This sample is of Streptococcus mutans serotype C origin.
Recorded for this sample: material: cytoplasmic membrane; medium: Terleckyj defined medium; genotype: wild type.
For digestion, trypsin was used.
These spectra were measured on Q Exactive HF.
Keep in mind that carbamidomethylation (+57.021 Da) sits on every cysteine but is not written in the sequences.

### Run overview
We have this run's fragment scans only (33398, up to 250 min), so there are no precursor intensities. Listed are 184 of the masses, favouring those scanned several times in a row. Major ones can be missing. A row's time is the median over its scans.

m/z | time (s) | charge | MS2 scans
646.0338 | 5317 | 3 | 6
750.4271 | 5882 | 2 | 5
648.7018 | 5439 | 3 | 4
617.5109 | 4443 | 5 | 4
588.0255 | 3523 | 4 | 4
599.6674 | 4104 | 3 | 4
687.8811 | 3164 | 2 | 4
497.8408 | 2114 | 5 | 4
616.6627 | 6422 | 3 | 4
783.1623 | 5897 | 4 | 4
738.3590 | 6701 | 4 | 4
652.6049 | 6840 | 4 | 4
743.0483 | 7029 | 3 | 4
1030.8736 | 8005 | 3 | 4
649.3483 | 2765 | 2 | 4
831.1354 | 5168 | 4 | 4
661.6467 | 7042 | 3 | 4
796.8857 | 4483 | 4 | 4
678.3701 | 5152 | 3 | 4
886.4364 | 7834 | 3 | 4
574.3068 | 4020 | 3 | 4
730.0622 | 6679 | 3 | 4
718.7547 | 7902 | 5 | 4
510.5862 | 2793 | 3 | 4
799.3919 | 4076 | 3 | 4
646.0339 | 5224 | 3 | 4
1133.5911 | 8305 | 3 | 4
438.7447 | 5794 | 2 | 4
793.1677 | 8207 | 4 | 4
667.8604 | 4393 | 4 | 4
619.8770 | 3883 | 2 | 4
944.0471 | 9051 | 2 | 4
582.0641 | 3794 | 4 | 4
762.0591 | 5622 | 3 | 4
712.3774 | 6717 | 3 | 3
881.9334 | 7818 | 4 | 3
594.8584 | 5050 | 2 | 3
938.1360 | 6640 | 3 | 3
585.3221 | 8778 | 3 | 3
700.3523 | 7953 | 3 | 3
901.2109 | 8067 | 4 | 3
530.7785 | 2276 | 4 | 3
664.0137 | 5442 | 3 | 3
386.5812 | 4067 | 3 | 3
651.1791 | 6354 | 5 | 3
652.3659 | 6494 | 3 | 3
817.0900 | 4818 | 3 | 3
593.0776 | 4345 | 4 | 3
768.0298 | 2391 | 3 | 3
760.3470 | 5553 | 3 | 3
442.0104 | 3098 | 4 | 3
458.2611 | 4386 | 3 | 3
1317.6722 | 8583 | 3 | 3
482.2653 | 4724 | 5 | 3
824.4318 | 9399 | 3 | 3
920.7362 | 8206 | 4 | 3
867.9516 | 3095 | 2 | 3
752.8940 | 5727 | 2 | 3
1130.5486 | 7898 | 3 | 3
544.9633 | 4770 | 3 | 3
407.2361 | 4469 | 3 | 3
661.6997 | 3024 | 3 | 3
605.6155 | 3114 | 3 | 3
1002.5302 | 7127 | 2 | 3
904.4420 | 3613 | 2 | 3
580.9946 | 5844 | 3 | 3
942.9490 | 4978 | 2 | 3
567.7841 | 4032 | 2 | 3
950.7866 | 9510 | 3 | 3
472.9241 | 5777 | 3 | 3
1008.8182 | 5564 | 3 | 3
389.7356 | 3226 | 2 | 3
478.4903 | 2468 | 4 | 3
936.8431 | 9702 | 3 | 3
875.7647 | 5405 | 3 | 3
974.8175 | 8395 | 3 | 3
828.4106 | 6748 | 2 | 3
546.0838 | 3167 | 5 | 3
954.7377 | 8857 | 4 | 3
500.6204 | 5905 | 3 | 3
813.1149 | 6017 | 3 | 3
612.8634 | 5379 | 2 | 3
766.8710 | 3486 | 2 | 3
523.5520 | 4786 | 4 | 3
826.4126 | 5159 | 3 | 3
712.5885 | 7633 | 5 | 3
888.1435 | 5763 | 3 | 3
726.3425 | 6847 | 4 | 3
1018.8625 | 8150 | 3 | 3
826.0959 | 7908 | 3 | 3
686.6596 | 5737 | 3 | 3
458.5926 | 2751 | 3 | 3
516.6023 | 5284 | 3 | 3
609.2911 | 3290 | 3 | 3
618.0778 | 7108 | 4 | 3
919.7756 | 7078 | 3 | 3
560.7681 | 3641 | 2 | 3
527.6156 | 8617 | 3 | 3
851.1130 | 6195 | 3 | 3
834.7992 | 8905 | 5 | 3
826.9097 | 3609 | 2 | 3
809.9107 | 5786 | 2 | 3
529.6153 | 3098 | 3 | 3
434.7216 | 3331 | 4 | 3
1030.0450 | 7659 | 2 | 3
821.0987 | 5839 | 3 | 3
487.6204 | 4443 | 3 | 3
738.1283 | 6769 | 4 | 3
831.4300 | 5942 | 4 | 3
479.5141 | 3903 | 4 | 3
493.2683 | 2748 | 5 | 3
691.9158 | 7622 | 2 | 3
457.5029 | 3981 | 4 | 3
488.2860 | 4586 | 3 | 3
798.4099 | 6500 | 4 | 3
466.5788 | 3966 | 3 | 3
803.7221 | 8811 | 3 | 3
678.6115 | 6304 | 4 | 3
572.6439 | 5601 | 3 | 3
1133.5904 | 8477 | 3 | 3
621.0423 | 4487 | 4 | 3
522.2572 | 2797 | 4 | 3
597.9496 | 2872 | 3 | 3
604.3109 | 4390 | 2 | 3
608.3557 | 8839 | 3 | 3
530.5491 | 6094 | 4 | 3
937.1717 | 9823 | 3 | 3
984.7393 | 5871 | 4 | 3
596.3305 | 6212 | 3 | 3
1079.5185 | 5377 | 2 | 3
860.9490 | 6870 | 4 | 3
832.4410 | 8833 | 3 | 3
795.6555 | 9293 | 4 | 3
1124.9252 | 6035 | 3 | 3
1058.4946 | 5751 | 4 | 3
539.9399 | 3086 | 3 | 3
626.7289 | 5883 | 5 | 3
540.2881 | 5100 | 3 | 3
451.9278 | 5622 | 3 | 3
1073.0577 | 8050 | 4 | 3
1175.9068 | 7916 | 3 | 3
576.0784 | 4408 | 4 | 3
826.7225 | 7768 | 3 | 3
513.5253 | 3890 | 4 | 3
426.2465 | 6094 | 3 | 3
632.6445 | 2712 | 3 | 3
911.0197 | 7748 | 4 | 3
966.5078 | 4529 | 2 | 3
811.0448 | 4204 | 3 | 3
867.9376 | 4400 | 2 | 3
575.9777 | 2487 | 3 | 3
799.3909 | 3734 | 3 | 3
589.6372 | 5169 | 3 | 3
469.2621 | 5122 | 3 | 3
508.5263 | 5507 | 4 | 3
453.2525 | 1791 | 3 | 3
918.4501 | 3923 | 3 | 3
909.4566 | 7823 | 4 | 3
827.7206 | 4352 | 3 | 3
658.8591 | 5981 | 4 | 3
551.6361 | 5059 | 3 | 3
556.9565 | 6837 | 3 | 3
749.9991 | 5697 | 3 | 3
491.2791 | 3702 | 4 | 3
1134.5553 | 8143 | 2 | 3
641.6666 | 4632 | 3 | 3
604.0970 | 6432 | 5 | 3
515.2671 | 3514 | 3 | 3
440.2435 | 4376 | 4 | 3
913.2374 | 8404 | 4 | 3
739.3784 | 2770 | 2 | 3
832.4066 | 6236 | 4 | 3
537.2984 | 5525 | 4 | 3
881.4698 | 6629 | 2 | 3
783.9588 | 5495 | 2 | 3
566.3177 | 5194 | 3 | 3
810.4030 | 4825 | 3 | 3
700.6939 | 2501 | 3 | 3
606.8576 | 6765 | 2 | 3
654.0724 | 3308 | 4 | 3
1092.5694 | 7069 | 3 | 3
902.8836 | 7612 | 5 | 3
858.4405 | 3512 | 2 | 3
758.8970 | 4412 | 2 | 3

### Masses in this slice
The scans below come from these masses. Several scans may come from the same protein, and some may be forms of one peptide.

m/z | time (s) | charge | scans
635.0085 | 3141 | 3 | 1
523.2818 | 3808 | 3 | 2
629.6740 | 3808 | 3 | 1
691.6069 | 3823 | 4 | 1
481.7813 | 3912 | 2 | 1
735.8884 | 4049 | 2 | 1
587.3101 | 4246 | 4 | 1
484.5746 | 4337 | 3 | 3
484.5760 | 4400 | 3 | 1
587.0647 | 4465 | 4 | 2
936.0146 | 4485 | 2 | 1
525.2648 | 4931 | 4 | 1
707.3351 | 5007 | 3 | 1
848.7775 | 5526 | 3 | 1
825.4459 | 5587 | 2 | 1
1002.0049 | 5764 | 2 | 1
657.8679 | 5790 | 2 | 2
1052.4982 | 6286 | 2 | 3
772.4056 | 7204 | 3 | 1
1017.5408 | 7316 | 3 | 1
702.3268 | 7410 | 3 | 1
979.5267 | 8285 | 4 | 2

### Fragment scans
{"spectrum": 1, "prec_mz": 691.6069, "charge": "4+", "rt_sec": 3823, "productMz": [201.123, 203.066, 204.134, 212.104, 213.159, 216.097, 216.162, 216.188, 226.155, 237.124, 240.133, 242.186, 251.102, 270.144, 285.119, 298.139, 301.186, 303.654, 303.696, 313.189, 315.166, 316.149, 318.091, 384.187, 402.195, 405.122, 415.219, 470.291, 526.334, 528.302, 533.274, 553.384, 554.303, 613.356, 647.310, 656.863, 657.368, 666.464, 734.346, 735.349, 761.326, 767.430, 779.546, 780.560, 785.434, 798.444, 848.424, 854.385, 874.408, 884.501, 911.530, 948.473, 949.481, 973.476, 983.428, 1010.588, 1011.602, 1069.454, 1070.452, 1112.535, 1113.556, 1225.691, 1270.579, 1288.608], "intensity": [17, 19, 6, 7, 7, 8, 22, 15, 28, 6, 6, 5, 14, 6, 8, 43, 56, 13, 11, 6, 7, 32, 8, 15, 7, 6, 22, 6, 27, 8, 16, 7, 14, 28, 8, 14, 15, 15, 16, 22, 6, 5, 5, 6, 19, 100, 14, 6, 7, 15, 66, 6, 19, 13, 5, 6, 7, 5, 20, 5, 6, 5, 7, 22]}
Assignments: y2 +GK = 204.13; y3 +P = 301.19; y5 +PK = 526.33; y6 +S = 613.36; y8 +GQ = 798.44; y9 +I = 911.53; y10 +V = 1010.59; y13 +GGT = 1225.69; y14²⁺ +S = 656.86; b2 +DS = 203.07; b3 +I = 316.15; b4 +V = 415.22; b5 +L = 528.30; b7 +KE = 785.43; b8 +V = 884.50; b12 = 1288.61; b3-H2O = 298.14; b7-H2O = 767.43; int SI = 201.12; int IV = 213.16; int QS = 216.10; int PK = 226.16; int LK = 242.19; int YS = 251.10; int SPK = 313.19; int GGTV = 315.17; int SDD = 318.09; int SSDD = 405.12; y14²⁺ iso1 = 657.37
ID: DSIVLKEVSSDDYSGGTVIGQSPKPGK
Confidence: near certain, 99%
Source protein: Serine/threonine-protein kinase StkP (pknB, A0AAX1K050)

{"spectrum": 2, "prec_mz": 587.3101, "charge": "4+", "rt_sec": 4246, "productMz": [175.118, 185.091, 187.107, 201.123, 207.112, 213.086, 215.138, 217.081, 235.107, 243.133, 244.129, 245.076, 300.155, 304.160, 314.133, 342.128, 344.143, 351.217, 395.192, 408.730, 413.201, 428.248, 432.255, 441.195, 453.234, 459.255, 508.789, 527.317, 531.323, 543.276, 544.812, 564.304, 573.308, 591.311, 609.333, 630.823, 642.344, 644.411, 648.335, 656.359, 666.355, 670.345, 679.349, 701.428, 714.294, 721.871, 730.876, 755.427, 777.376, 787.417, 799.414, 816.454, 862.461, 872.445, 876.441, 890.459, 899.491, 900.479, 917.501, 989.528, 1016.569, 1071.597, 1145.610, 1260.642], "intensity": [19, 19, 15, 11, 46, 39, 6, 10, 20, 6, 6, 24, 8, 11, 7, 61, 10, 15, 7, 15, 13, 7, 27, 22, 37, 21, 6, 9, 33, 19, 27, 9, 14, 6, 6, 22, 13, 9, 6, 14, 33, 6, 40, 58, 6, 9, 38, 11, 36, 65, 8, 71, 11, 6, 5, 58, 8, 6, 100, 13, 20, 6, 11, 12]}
Assignments: y1 +R = 175.12; y2 +E = 304.16; y3 +K = 432.26; y4 +V = 531.32; y5 +I = 644.41; y6 +G = 701.43; y6²⁺ = 351.22; y7 +N[+0.9840] = 816.45; y7²⁺ = 408.73; y8 +T = 917.50; y8²⁺ = 459.26; y9 +V = 1016.57; y9²⁺ = 508.79; y10 +E = 1145.61; y10²⁺ = 573.31; y11 +D = 1260.64; y11²⁺ = 630.82; y12²⁺ +P = 679.35; y12³⁺ = 453.23; b2 +SF = 235.11; b5 +IDK = 591.31; b6 +G = 648.34; b7 +E = 777.38; b8 +L = 890.46; b9 +V = 989.53; y8-H2O = 899.49; y8-NH3 = 900.48; y10-H2O²⁺ = 564.30; y12-H2O²⁺ = 670.35; b8-H2O = 872.45; a2 = 207.11; a8 = 862.46; int PD-CO = 185.09; int VT = 201.12; int PD = 213.09; int EL-CO = 215.14; int TN[+0.9840] = 217.08; int EL = 243.13; int DK = 244.13; int DE = 245.08; int GEL = 300.16; int PDE = 342.13; int DEV = 344.14; int KGEL = 428.25; int VPDE = 441.20
ID: SFIDKGELVPDEVTN[+0.9840]GIVKER
Confidence: near certain, 99%
Source protein: Adenylate kinase (adk, Q8DS33)

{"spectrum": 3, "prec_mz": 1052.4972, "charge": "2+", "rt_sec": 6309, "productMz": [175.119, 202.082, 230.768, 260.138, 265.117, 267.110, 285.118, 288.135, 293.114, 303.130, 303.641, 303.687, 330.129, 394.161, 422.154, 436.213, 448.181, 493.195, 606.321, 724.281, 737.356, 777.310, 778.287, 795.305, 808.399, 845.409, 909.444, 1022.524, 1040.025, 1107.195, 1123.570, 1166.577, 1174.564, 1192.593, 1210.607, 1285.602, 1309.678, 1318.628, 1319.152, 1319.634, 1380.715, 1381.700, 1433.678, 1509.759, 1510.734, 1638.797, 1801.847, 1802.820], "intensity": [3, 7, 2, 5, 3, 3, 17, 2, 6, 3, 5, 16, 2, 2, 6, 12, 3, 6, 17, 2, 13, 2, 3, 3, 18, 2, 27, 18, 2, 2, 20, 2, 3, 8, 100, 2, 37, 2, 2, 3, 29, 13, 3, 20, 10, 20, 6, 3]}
Assignments: y1 +R = 175.12; y4 +SSS = 436.21; y6 +GI = 606.32; y7 +M = 737.36; y8 +A = 808.40; y9 +T = 909.44; y10 +L = 1022.52; y11 +T = 1123.57; y12 +S = 1210.61; y13 +V = 1309.68; y14 +A = 1380.72; y15 +E = 1509.76; y16 +E = 1638.80; y17 +Y = 1801.85; b2 +NS = 202.08; b3 +T = 303.13; b6 +YEE = 724.28; b7 +A = 795.31; y12-H2O = 1192.59; b3-H2O = 285.12; b4-H2O = 448.18; b7-H2O = 777.31; b7-NH3 = 778.29; int TY = 265.12; int YE = 293.11; int EEA = 330.13; int TYE = 394.16; int YEE = 422.15; int YEEA = 493.20
ID: NSTYEEAVSTLTAMGISSSR
Confidence: near certain, 99%
Source protein: Serine/threonine-protein kinase StkP (pknB, A0AAX1K050)

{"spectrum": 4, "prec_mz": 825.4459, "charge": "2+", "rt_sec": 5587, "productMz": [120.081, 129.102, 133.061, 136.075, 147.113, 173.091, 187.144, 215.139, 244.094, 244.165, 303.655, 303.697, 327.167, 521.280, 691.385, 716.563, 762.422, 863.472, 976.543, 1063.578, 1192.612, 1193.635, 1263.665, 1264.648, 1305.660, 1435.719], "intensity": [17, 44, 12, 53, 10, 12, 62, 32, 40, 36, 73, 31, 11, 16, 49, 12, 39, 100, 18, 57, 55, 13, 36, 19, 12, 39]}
Assignments: y4 = 521.28; y6 +GL = 691.39; y7 +A = 762.42; y8 +T = 863.47; y9 +L = 976.54; y10 +S = 1063.58; y11 +E = 1192.61; y12 +A = 1263.67; y14 +TA = 1435.72; b2 +TI = 215.14; a2 = 187.14; int TA = 173.09; F immonium = 120.08
ID: TITAAESLTAGLFQAR
Confidence: near certain, 99%
Source protein: Putative competence-damage inducible protein (cinA, Q8DRX2)

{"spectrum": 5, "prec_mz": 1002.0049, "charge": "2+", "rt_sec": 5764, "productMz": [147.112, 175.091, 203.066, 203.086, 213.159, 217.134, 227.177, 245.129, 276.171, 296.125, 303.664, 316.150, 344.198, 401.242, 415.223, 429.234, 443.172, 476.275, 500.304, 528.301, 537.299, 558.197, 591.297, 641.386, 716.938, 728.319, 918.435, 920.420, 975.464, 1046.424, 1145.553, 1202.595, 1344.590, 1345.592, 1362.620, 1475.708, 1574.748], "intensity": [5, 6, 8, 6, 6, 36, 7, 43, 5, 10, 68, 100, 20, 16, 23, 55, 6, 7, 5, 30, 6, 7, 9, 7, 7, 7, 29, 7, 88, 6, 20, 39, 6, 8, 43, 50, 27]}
Assignments: y1 +K = 147.11; y4 +DLT = 476.28; y5 +D = 591.30; y8 +PTE = 918.44; y9 +G = 975.46; y11 +GL = 1145.55; y12 +G = 1202.60; y13 +C = 1362.62; y14 +L = 1475.71; y15 +V = 1574.75; b2 +SD = 203.07; b3 +L = 316.15; b4 +I = 429.23; b5 +V = 528.30; b6 +L = 641.39; y13-H2O = 1344.59; y13-NH3 = 1345.59; a4 = 401.24; a5 = 500.30; int IV = 213.16; int LI = 227.18
ID: SDLIVLCGGLGPTEDDLTK
Confidence: near certain, 99%
Source protein: Putative competence-damage inducible protein (cinA, Q8DRX2)

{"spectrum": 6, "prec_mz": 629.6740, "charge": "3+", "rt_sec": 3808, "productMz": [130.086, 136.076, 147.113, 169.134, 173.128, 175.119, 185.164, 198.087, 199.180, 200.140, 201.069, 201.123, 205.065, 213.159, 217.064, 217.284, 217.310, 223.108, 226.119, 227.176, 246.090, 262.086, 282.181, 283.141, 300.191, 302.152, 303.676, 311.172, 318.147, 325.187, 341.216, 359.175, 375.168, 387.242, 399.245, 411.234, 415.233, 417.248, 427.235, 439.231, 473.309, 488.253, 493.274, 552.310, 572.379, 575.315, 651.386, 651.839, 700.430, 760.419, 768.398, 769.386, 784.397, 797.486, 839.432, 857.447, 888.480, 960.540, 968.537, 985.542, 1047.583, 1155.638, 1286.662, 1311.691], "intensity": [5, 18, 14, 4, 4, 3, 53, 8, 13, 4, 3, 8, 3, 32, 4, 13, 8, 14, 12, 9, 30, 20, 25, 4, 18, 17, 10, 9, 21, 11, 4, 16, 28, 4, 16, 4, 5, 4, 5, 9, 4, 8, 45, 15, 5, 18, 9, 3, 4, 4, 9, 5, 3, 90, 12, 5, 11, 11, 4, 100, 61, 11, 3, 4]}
Assignments: y1 +K = 147.11; y4 +QAA = 417.25; y6 +GT = 575.32; y8 +GK = 760.42; y10 +GA = 888.48; y11 +P = 985.54; y11²⁺ = 493.27; y13 +GL = 1155.64; b2 +M[+15.9949]N = 262.09; b3 +L = 375.17; b4 +L = 488.25; y1-NH3 = 130.09; y2-H2O = 200.14; y2-NH3 = 201.12; b2-CH4SO = 198.09; b3-CH4SO = 311.17; int PGA = 226.12; int PGAG = 283.14; int IMG = 302.15; int GLPG = 325.19; int NLL = 341.22; int PGAGK = 411.23; int KGTQ = 415.23
ID: M[+15.9949]NLLIMGLPGAGKGTQAAK
Confidence: toss-up, 55%
Lower-ranked matches: MNLLIM[+15.9949]GLPGAGKGTQAAK (long shot, 35%)
The peaks do not settle the modification site.
Source protein: Adenylate kinase (adk, Q8DS33)
Likely interfering peptide: VLSYPQVNIVK, 2+, precursor 630.37. Ions: b2 = 213.16; b3 = 300.19; y4 = 473.31; y5 = 572.38; y6 = 700.43; y7 = 797.49; y9 = 1047.58

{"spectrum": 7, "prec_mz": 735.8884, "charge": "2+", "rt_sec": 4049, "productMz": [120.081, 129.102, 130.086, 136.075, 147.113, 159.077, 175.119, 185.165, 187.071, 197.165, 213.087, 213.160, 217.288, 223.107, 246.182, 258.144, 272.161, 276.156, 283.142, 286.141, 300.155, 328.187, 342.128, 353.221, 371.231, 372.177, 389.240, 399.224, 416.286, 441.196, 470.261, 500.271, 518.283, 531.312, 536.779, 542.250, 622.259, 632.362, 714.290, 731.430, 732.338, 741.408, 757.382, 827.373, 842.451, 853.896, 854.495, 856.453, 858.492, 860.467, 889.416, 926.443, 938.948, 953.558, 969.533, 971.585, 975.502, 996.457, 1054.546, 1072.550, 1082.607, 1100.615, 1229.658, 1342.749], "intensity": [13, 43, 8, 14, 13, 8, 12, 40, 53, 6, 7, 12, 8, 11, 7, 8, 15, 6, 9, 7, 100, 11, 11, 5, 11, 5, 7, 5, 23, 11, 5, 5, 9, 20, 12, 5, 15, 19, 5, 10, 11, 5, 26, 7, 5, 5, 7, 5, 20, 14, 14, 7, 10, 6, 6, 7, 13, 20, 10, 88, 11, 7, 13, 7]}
Assignments: y1 +K = 147.11; y2 +V = 246.18; y4 +GI = 416.29; y5 +N[+0.9840] = 531.31; y6 +T = 632.36; y7 +V = 731.43; y8 +E = 860.47; y9 +D = 975.50; y10 +P = 1072.55; y10²⁺ = 536.78; b2 +GE = 187.07; b3 +L = 300.16; b4 +V = 399.22; y1-H2O = 129.10; y1-NH3 = 130.09; y10-H2O = 1054.55; a2 = 159.08; a3 = 272.16; a4 = 371.23; int LV-CO = 185.17; int PD = 213.09; int LV = 213.16; int N[+0.9840]GI = 286.14; int PDE = 342.13; int VPDE = 441.20
ID: GELVPDEVTN[+0.9840]GIVK
Confidence: near certain, 99%
Source protein: Adenylate kinase (adk, Q8DS33)

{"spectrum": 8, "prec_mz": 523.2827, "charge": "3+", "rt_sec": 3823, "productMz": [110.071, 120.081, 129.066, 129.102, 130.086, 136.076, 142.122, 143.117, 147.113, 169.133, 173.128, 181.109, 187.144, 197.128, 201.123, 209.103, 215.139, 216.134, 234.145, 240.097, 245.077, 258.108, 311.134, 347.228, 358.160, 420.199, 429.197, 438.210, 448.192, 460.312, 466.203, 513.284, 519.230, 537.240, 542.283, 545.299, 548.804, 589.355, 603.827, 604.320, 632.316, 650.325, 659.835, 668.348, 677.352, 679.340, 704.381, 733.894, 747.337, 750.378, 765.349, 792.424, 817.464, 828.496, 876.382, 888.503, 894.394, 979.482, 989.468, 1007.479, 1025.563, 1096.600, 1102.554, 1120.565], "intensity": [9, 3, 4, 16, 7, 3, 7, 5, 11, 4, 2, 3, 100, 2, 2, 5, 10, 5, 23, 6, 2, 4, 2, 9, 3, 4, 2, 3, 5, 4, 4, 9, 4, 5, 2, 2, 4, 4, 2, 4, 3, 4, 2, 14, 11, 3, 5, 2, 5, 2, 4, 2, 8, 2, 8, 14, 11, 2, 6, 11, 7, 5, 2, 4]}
Assignments: y1 +K = 147.11; y2 +S = 234.15; y3 +L = 347.23; y4 +I = 460.31; y5 +E = 589.36; y6 +D = 704.38; y7 +L = 817.46; y8 +A = 888.50; y9 +H = 1025.56; y9²⁺ = 513.28; y10 +A = 1096.60; y10²⁺ = 548.80; y12²⁺ +EQ = 677.35; y13²⁺ +I = 733.89; b2 +TI = 215.14; b9 = 979.48; y1-H2O = 129.10; y1-NH3 = 130.09; y2-H2O = 216.13; y11-H2O²⁺ = 603.83; y11-NH3²⁺ = 604.32; y12-H2O²⁺ = 668.35; b2-H2O = 197.13; a2 = 187.14; int LS-CO = 173.13; int AH-CO = 181.11; int LS = 201.12; int AH = 209.10; int EQ-H2O = 240.10; int DE = 245.08; int EQ = 258.11; int LDE = 358.16; int ALDE = 429.20; int EQAH = 466.20; H immonium = 110.07
ID: TIEQAHALDEILSK
Confidence: near certain, 99%
Source protein: Adenylate kinase (adk, Q8DS33)

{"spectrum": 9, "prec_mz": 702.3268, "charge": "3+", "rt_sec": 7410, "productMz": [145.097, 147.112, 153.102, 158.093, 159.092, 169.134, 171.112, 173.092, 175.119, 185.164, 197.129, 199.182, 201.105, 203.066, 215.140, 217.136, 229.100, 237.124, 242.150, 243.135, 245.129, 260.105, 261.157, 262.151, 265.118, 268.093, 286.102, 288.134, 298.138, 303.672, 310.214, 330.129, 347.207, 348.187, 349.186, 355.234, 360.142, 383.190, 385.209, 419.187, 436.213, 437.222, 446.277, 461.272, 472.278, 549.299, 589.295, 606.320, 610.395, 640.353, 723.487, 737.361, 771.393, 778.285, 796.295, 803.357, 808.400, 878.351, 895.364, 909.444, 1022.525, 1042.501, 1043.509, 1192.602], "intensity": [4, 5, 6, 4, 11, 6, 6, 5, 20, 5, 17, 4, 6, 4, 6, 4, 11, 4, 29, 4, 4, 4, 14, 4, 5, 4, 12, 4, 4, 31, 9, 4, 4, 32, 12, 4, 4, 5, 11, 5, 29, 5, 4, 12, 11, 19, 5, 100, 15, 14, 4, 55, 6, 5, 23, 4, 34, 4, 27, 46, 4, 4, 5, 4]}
Compared with scan 3, this peptide measures about 0.98 Da heavier. The peaks in common include that scan's y1, y4, y6, y7, y8, y9 and y10. Shifted by that mass: scan 3's b2 to 203.07, b7 to 796.30.
Assignments: y1 +R = 175.12; y2 +S = 262.15; y3 +S = 349.19; y4 +S = 436.21; y5 +I = 549.30; y6 +G = 606.32; y7 +M = 737.36; y8 +A = 808.40; y9 +T = 909.44; y10 +L = 1022.53; b2 +N[+0.9840]S = 203.07; b7 = 796.30; b8 +V = 895.36; y1-NH3 = 158.09; y2-NH3 = 245.13; y4-NH3 = 419.19; y6-NH3 = 589.30; y12-H2O = 1192.60; b3-H2O = 286.10; b7-H2O = 778.29; b8-NH3 = 878.35; int TA-CO = 145.10; int AV = 171.11; int TA = 173.09; int TL-H2O = 197.13; int TL = 215.14; int TY-CO = 237.12; int AMG = 260.11; int TY = 265.12; int EEA = 330.13
ID: N[+0.9840]STYEEAVSTLTAMGISSSR
Confidence: near certain, 98%
Source protein: Serine/threonine-protein kinase StkP (pknB, A0AAX1K050)

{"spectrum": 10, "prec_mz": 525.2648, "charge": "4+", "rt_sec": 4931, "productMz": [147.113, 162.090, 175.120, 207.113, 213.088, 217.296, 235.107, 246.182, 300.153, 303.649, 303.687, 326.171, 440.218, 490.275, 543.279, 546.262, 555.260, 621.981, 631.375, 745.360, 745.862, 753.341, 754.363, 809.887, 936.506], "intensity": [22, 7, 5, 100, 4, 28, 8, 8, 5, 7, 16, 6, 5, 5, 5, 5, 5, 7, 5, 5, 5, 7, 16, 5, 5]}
Assignments: y1 +K = 147.11; y2 +V = 246.18; y6 = 631.38; y10²⁺ = 555.26; y14²⁺ = 754.36; y17³⁺ +IDK = 621.98; b2 +SF = 235.11; y10-H2O²⁺ = 546.26; y14-H2O²⁺ = 745.36; y14-NH3²⁺ = 745.86; a2 = 207.11; int GEL = 300.15
ID: SFIDKGELVPDEVTNGIVK with a calcium ion in place of two protons (+37.947 Da) (unlocalised)
Confidence: toss-up, 40%
Source protein: Adenylate kinase (adk, Q8DS33), if the peptide is right

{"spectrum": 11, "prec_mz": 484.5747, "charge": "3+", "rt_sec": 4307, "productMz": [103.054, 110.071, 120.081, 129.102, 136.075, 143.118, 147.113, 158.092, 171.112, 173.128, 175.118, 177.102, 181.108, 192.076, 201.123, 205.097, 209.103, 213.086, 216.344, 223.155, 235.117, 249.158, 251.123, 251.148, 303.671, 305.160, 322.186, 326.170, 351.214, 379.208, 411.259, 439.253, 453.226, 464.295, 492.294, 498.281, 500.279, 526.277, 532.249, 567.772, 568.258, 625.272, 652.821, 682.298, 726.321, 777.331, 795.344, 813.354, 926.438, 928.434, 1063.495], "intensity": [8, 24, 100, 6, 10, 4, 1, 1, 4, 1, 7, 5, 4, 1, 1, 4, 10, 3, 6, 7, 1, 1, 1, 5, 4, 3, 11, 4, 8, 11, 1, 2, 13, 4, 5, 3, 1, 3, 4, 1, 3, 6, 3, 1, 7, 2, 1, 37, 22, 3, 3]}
Assignments: y1 +R = 175.12; y2 +F = 322.19; y3 +M = 453.23; y4 +D = 568.26; y5 +G = 625.27; y6 +T = 726.32; y7 +S = 813.35; y8 +I = 926.44; y9 +H = 1063.50; y9²⁺ = 532.25; y10²⁺ +A = 567.77; y12²⁺ +GL = 652.82; b2 +FG = 205.10; b5 +LAH = 526.28; y1-NH3 = 158.09; y2-NH3 = 305.16; y7-H2O = 795.34; a2 = 177.10; a5 = 498.28; int GL-CO = 143.12; int GL = 171.11; int IS-CO = 173.13; int AH-CO = 181.11; int IS = 201.12; int AH = 209.10; int HI-CO = 223.16; int HI = 251.15; int GLAH = 379.21; H immonium = 110.07; F immonium = 120.08
ID: FGLAHISTGDMFR
Confidence: near certain, 99%
Source protein: Adenylate kinase (adk, Q8DS33)

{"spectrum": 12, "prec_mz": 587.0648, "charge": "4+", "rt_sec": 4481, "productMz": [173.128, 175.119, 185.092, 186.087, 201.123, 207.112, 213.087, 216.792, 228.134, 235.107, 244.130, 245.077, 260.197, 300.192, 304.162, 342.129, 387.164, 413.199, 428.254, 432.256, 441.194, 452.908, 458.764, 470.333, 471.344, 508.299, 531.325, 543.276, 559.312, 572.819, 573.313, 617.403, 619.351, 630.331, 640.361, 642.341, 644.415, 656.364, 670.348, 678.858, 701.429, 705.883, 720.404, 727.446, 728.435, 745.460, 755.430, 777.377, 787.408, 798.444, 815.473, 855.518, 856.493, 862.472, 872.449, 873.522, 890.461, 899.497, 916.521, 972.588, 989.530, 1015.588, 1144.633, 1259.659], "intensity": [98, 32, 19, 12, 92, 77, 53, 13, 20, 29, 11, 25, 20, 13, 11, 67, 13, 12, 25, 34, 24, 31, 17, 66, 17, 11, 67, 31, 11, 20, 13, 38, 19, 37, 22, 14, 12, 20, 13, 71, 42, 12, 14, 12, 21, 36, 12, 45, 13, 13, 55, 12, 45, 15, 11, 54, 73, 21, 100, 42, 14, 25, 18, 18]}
Compared with scan 2, this peptide measures about 0.98 Da lighter. Recurring here: scan 2's b8, b9, y1, y2, y3, y4, y5 and y6. Shifted by that mass, divided by the ion's charge: scan 2's y7 to 815.47, y8 to 916.52, y8²⁺ to 458.76, y9 to 1015.59, y9²⁺ to 508.30.
Assignments: y1 +R = 175.12; y2 +E = 304.16; y3 +K = 432.26; y4 +V = 531.33; y5 +I = 644.42; y6 +G = 701.43; y7 +N = 815.47; y8 +T = 916.52; y8²⁺ = 458.76; y9 +V = 1015.59; y9²⁺ = 508.30; y10 +E = 1144.63; y10²⁺ = 572.82; y11 +D = 1259.66; y11²⁺ = 630.33; y12²⁺ +P = 678.86; y12³⁺ = 452.91; b2 +SF = 235.11; b7 = 777.38; b8 +L = 890.46; b9 +V = 989.53; y7-NH3 = 798.44; y8-NH3 = 899.50; y12-NH3²⁺ = 670.35; b8-H2O = 872.45; a2 = 207.11; a8 = 862.47; int VT-CO = 173.13; int PD-CO = 185.09; int VT = 201.12; int PD = 213.09; int DK = 244.13; int DE = 245.08; int PDE = 342.13; int VPDE = 441.19
ID: SFIDKGELVPDEVTNGIVKER
Confidence: near certain, 99%
Source protein: Adenylate kinase (adk, Q8DS33)

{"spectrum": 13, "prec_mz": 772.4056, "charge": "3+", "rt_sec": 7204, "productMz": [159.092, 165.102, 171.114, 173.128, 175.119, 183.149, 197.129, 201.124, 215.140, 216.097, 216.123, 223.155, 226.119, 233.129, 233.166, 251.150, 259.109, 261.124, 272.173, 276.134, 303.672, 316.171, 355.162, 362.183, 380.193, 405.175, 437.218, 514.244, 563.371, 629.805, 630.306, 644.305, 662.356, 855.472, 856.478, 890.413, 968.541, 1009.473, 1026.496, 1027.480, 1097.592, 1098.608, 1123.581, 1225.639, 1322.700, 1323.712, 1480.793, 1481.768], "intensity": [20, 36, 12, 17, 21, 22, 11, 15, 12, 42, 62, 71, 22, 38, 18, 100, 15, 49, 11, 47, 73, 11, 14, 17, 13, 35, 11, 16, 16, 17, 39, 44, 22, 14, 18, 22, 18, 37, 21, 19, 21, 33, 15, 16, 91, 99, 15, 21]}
Assignments: no ion series assigned
ID: no reliable match

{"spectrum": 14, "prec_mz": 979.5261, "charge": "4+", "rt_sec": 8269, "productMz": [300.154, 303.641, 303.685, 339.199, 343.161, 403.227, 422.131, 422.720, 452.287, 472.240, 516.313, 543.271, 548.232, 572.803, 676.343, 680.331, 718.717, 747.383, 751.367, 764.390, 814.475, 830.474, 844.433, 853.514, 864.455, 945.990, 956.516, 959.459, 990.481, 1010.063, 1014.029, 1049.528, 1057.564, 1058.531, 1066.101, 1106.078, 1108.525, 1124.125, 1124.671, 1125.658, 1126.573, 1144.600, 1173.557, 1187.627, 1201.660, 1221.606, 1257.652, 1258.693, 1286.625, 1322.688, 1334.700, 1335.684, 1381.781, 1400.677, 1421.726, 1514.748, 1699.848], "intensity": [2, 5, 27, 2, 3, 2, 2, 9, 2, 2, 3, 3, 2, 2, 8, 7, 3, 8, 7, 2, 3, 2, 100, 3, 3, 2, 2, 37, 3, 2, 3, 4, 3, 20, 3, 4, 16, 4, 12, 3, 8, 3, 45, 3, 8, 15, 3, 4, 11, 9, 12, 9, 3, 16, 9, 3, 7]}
Assignments: y3 +VER = 403.23; y4 +L = 516.31; y5 +C = 676.34; y6 +A = 747.38; y7 +P = 844.43; y7²⁺ = 422.72; y8 +D = 959.46; y9 +V = 1058.53; y10 +D = 1173.56; y11 +I = 1286.63; y12 +N = 1400.68; b4 = 472.24; b5 +A = 543.27; b6 +H = 680.33; b7 +A = 751.37; b8 +L = 864.46; b10 +DE = 1108.53; b11 +I = 1221.61; b12 +L = 1334.70; b13 +S = 1421.73; b19²⁺ = 1066.10; b22²⁺ +DGV = 1201.66; int ALD = 300.15; int NID = 343.16
ID: TIEQAHALDEILSKLNLKLDGVINIDVDPACLVER
Confidence: near certain, 99%
Source protein: Adenylate kinase (adk, Q8DS33)

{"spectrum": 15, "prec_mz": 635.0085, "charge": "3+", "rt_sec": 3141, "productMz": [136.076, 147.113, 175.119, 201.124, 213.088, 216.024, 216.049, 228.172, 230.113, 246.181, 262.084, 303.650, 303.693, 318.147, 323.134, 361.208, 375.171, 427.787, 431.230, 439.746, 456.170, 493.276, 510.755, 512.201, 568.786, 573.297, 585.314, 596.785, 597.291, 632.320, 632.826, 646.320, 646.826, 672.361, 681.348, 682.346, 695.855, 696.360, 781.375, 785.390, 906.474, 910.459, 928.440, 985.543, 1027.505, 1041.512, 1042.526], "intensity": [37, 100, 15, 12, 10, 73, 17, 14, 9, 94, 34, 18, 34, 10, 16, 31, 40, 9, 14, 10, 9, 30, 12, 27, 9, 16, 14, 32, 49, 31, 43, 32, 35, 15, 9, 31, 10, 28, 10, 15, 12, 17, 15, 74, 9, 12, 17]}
Assignments: y1 +K = 147.11; y11 = 985.54; y11²⁺ = 493.28; b2 +M[+15.9949]N = 262.08; b3 +L = 375.17; y2-NH3 = 201.12; int IM[+15.9949]G = 318.15; int LIM[+15.9949]G = 431.23
ID: M[+15.9949]NLLIM[+15.9949]GLPGAGKGTQAAK
Confidence: toss-up, 60%
Source protein: Adenylate kinase (adk, Q8DS33), if the peptide is right

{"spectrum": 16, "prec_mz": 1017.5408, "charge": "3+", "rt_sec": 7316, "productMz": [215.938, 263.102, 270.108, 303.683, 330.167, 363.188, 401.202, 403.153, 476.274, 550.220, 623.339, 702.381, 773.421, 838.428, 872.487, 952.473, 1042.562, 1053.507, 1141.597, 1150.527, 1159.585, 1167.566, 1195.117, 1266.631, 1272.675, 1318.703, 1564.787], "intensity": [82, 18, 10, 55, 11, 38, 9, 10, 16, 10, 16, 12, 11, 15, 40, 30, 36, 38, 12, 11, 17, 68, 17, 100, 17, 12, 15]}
Assignments: y3 +SEK = 363.19; y4 +L = 476.27; y5 +F = 623.34; y7 +SQ = 838.43; y8 +N = 952.47; y9 +T = 1053.51; y10 +N = 1167.57; y11 +V = 1266.63; y14 +GQI = 1564.79; b6 = 702.38; b7 +A = 773.42; b8 +V = 872.49; b11 +GTE = 1159.59; b12 +I = 1272.68; y10-NH3 = 1150.53; b11-H2O = 1141.60; int SEI = 330.17; int GTEI = 401.20
ID: MKSEIIAVGTEILTGQIVNTNSQFLSEK
Confidence: near certain, 99%
Source protein: Putative competence-damage inducible protein (cinA, Q8DRX2)

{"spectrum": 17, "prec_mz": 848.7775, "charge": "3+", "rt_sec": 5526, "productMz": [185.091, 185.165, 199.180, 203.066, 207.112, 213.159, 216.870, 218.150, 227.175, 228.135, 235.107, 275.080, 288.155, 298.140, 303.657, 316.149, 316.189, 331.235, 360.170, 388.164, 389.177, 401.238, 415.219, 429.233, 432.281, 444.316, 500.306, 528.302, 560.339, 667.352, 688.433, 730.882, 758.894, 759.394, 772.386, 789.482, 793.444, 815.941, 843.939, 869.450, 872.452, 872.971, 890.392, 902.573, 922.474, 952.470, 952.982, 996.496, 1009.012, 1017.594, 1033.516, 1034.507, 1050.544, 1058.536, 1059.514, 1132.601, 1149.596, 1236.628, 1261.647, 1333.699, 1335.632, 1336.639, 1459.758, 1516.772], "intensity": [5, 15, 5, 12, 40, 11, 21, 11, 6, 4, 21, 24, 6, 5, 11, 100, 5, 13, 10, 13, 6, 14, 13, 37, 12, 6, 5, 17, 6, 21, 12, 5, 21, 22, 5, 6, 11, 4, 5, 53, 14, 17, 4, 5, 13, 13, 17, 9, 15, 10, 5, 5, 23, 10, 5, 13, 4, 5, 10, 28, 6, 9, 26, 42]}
Against scan 5, this peptide measures about 541.32 Da heavier. The peaks in common include scan 5's b2, b3, b4 and b5. Moved by the same mass: scan 5's y1 to 688.43 (y6 here), y4 to 1017.59 (y9 here), y5 to 1132.60 (y10 here), y8 to 1459.76 (y13 here), y9 to 1516.77 (y14 here).
Assignments: y2 +AK = 218.15; y3 +L = 331.24; y4 +T = 432.28; y5 +Q = 560.34; y6 +K = 688.43; y7 +T = 789.48; y8 +L = 902.57; y9 +D = 1017.59; y10 +D = 1132.60; y11 +E = 1261.65; y13 +PT = 1459.76; y14 +G = 1516.77; y14²⁺ = 758.89; y16²⁺ +GL = 843.94; y17²⁺ +G = 872.45; y18²⁺ +C = 952.47; y19²⁺ +L = 1009.01; y20²⁺ +V = 1058.54; b2 +SD = 203.07; b3 +L = 316.15; b4 +I = 429.23; b5 +V = 528.30; b3-H2O = 298.14; a3 = 288.16; a4 = 401.24; a5 = 500.31; int IV-CO = 185.17; int LI-CO = 199.18; int IV = 213.16; int LI = 227.18; int GGL = 228.14; int CGG = 275.08; int LCGG = 388.16; y14²⁺ iso1 = 759.39
ID: SDLIVLCGGLGPTEDDLTKQTLAK
Confidence: near certain, 99%
Source protein: Putative competence-damage inducible protein (cinA, Q8DRX2)
Likely interfering peptide: SFEPSVQESFDIALK, 2+, precursor 848.93. Ions: b2 = 235.11; y4 = 444.32; y7 = 793.44; y9 = 1050.54; y12 = 1333.70

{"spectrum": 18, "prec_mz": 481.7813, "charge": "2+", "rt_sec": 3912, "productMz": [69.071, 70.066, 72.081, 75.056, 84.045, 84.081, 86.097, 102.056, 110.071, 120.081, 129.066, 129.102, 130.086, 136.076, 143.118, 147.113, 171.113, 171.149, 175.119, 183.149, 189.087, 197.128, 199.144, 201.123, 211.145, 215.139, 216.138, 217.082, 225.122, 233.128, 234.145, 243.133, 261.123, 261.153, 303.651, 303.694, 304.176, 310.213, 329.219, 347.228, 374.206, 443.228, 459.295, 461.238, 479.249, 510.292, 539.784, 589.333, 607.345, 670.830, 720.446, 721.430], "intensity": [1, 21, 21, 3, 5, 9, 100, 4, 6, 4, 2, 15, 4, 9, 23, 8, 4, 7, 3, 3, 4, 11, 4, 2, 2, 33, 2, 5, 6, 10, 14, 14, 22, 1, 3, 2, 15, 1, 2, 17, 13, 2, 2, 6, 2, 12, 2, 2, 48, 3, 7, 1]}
Assignments: y1 +K = 147.11; y2 +S = 234.15; y3 +L = 347.23; y4 +Y = 510.29; y5 +P = 607.35; y5²⁺ = 304.18; b2 +EL = 243.13; y1-H2O = 129.10; y1-NH3 = 130.09; y3-H2O = 329.22; y5-H2O = 589.33; b2-H2O = 225.12; a1 = 102.06; a2 = 215.14; int LP-CO = 183.15; int LS = 201.12; int LP = 211.15; int PY-CO = 233.13; int PY = 261.12; int LPY = 374.21; int PYLS = 461.24; P immonium = 70.07; E-H2O immonium = 84.05; K-NH3 immonium = 84.08; L/I immonium = 86.10; Y immonium = 136.08
ID: ELLPYLSK
Confidence: near certain, 99%
Source protein: Putative competence-damage inducible protein (cinA, Q8DRX2)

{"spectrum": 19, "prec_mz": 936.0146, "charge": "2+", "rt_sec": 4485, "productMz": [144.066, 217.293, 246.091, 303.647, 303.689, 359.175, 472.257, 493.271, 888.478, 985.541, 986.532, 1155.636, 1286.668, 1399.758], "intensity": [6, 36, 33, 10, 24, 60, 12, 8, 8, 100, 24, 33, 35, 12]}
Assignments: y10 = 888.48; y11 +P = 985.54; y11²⁺ = 493.27; y13 +GL = 1155.64; y14 +M = 1286.67; y15 +I = 1399.76; b2 +MN = 246.09; b3 +L = 359.18; b4 +L = 472.26
ID: MNLLIMGLPGAGKGTQAAK
Confidence: very likely, 90%
Source protein: Adenylate kinase (adk, Q8DS33)

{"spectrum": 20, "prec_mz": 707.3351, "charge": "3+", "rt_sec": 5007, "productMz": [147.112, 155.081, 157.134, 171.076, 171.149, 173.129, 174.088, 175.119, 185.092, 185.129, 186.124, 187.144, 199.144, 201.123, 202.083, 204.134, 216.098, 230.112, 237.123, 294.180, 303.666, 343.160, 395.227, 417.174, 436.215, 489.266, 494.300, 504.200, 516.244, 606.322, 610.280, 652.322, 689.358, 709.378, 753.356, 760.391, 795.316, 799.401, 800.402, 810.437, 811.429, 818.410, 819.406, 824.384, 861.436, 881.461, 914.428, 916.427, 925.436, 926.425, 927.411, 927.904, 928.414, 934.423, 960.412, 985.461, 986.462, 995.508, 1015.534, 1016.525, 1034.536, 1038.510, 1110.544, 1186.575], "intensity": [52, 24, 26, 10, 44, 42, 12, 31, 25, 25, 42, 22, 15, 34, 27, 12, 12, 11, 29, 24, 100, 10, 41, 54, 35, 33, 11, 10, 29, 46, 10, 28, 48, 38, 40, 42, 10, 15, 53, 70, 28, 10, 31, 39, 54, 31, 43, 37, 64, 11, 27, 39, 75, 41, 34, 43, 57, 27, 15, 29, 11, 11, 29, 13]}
Compared with scan 3, this peptide measures about 16.00 Da heavier. The peaks in common include that scan's b2, b7, y1, y4 and y6. Moved by the same mass: that scan's y7 to 753.36, y8 to 824.38, y9 to 925.44, y10 to 1038.51.
Assignments: y1 +R = 175.12; y4 +SSS = 436.22; y6 +GI = 606.32; y6²⁺ = 303.67; y7 +M[+15.9949] = 753.36; y8 +A = 824.38; y9 +T = 925.44; y10 +L = 1038.51; b2 +NS = 202.08; b7 = 795.32; y7-CH4SO = 689.36; y8-CH4SO = 760.39; a2 = 174.09
ID: NSTYEEAVSTLTAM[+15.9949]GISSSR
Confidence: very likely, 90%
Source protein: Serine/threonine-protein kinase StkP (pknB, A0AAX1K050)
Likely interfering peptide: IATMKGDTITVADFYNEVK, 3+, precursor 706.03. Ions: y1 = 147.11; b2 = 185.13; y4 = 489.27; y6 = 799.40; b8 = 818.41; y7 = 914.43; y8 = 985.46

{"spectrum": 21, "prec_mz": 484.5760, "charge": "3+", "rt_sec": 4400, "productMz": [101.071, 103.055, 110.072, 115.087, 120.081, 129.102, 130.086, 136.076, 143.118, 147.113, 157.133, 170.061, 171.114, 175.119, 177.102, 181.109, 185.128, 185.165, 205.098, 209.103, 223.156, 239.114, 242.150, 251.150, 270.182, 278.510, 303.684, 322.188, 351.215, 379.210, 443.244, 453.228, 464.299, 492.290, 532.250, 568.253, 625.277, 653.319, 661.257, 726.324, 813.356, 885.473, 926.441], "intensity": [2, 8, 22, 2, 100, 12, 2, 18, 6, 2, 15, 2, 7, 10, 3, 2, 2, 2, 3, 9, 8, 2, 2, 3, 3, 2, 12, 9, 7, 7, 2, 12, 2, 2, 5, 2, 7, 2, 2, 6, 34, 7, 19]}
The same precursor as scan 11, but 2 min later. Recurring here: scan 11's y2, y3, y4, y5, y6, y7, y8 and y9²⁺.
Assignments: y1 +R = 175.12; y2 +F = 322.19; y3 +M = 453.23; y4 +D = 568.25; y5 +G = 625.28; y6 +T = 726.32; y7 +S = 813.36; y8 +I = 926.44; y9²⁺ +H = 532.25; b2 +FG = 205.10; a2 = 177.10; int GL-CO = 143.12; int LA-CO = 157.13; int GL = 171.11; int AH-CO = 181.11; int LA = 185.13; int AH = 209.10; int HI-CO = 223.16; int GLA = 242.15; int HI = 251.15; int GLAH = 379.21; H immonium = 110.07; F immonium = 120.08
ID: FGLAHISTGDMFR
Confidence: near certain, 99%
Source protein: Adenylate kinase (adk, Q8DS33)

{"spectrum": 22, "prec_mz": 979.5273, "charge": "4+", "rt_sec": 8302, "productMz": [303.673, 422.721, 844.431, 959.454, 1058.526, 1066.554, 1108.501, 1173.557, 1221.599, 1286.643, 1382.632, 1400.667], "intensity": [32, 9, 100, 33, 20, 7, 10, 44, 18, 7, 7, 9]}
The same precursor as scan 14. The peaks in common include scan 14's b11, y7, y7²⁺, y8, y9, y10, y11 and y12.
Assignments: y7 = 844.43; y7²⁺ = 422.72; y8 +D = 959.45; y9 +V = 1058.53; y10 +D = 1173.56; y11 +I = 1286.64; y12 +N = 1400.67; b11 = 1221.60
ID: TIEQAHALDEILSKLNLKLDGVINIDVDPACLVER
Confidence: toss-up, 60%
Source protein: Adenylate kinase (adk, Q8DS33), if the peptide is right

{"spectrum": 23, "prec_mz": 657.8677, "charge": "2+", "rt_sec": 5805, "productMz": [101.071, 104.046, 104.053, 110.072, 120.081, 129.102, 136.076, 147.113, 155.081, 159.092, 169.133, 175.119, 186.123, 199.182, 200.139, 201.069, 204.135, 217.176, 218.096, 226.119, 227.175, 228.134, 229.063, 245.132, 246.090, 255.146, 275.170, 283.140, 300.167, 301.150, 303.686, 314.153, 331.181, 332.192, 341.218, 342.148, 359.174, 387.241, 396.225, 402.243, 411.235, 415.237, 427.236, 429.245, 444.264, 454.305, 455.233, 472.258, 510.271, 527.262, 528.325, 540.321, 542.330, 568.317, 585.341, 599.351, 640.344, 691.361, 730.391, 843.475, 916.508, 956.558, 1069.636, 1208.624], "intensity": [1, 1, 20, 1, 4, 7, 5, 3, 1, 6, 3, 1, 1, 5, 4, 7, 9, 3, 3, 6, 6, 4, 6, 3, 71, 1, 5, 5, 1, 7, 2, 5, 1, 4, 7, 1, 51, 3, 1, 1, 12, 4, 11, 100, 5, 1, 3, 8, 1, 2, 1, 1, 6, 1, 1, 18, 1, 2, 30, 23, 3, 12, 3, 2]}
Compared with scan 19, this peptide measures about 556.29 Da lighter. The peaks in common include scan 19's b2, b3 and b4. Shifted by that mass: that scan's y10 to 332.19 (y4 here), y11 to 429.25 (y5 here), y13 to 599.35 (y7 here), y14 to 730.39 (y8 here), y15 to 843.48 (y9 here).
Assignments: y1 +K = 147.11; y2 +G = 204.14; y3 +A = 275.17; y4 +G = 332.19; y5 +P = 429.25; y6 +L = 542.33; y7 +G = 599.35; y8 +M = 730.39; y9 +I = 843.48; y10 +L = 956.56; y11 +L = 1069.64; b2 +MN = 246.09; b3 +L = 359.17; b4 +L = 472.26; b5 +I = 585.34; y1-H2O = 129.10; y2-H2O = 186.12; b2-NH3 = 229.06; b3-NH3 = 342.15; b4-NH3 = 455.23; b5-NH3 = 568.32; a2 = 218.10; a3 = 331.18; a4 = 444.26; int PG = 155.08; int LL-CO = 199.18; int NL-CO = 200.14; int PGA = 226.12; int LL = 227.18; int NL = 228.13; int IM = 245.13; int PGAG = 283.14; int NLL = 341.22; int LIMG = 415.24; M immonium = 104.05
ID: MNLLIMGLPGAGK
Confidence: near certain, 99%
Source protein: Adenylate kinase (adk, Q8DS33)

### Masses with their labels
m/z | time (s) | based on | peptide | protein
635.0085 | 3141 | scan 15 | M[+15.9949]NLLIM[+15.9949]GLPGAGKGTQAAK (uncertain) | adk, if the peptide is right
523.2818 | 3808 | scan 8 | TIEQAHALDEILSK | adk
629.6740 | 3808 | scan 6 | M[+15.9949]NLLIMGLPGAGKGTQAAK (site uncertain) | adk
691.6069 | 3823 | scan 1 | DSIVLKEVSSDDYSGGTVIGQSPKPGK | pknB
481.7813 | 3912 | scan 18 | ELLPYLSK | cinA
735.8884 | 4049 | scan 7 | GELVPDEVTN[+0.9840]GIVK | adk
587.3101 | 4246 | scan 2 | SFIDKGELVPDEVTN[+0.9840]GIVKER | adk
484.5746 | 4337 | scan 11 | FGLAHISTGDMFR | adk
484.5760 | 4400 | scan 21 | FGLAHISTGDMFR | adk
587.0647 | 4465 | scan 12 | SFIDKGELVPDEVTNGIVKER | adk
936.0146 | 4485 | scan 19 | MNLLIMGLPGAGKGTQAAK | adk
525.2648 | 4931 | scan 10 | SFIDKGELVPDEVTNGIVK + a calcium ion in place of two protons (+37.947 Da) (site open) (only a guess) | adk, if the peptide is right
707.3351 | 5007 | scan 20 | NSTYEEAVSTLTAM[+15.9949]GISSSR | pknB
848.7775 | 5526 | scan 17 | SDLIVLCGGLGPTEDDLTKQTLAK | cinA
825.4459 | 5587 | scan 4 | TITAAESLTAGLFQAR | cinA
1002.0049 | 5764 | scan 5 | SDLIVLCGGLGPTEDDLTK | cinA
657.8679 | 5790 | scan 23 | MNLLIMGLPGAGK | adk
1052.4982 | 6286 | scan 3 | NSTYEEAVSTLTAMGISSSR | pknB
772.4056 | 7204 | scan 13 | not assigned | -
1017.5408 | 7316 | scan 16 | MKSEIIAVGTEILTGQIVNTNSQFLSEK | cinA
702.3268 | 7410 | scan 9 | N[+0.9840]STYEEAVSTLTAMGISSSR | pknB
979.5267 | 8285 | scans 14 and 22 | TIEQAHALDEILSKLNLKLDGVINIDVDPACLVER | adk

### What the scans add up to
- Scans 1, 3, 9 and 20: 2 peptides of Serine/threonine-protein kinase StkP (pknB, A0AAX1K050). These scans cover residues 463-489 and 513-532 of its 616 residues.
- Scans 2, 6, 7, 8, 11, 12, 14, 19, 21 and 23: 7 peptides of Adenylate kinase (adk, Q8DS33). These scans cover residues 1-19, 24-36, 51-71 and 90-124 of its 212 residues. Scans 10, 15 and 22 may belong here too.
- Scans 4, 5, 16, 17 and 18: 5 peptides of Putative competence-damage inducible protein (cinA, Q8DRX2). These scans cover residues 1-28, 60-83, 164-171 and 274-289 of its 418 residues.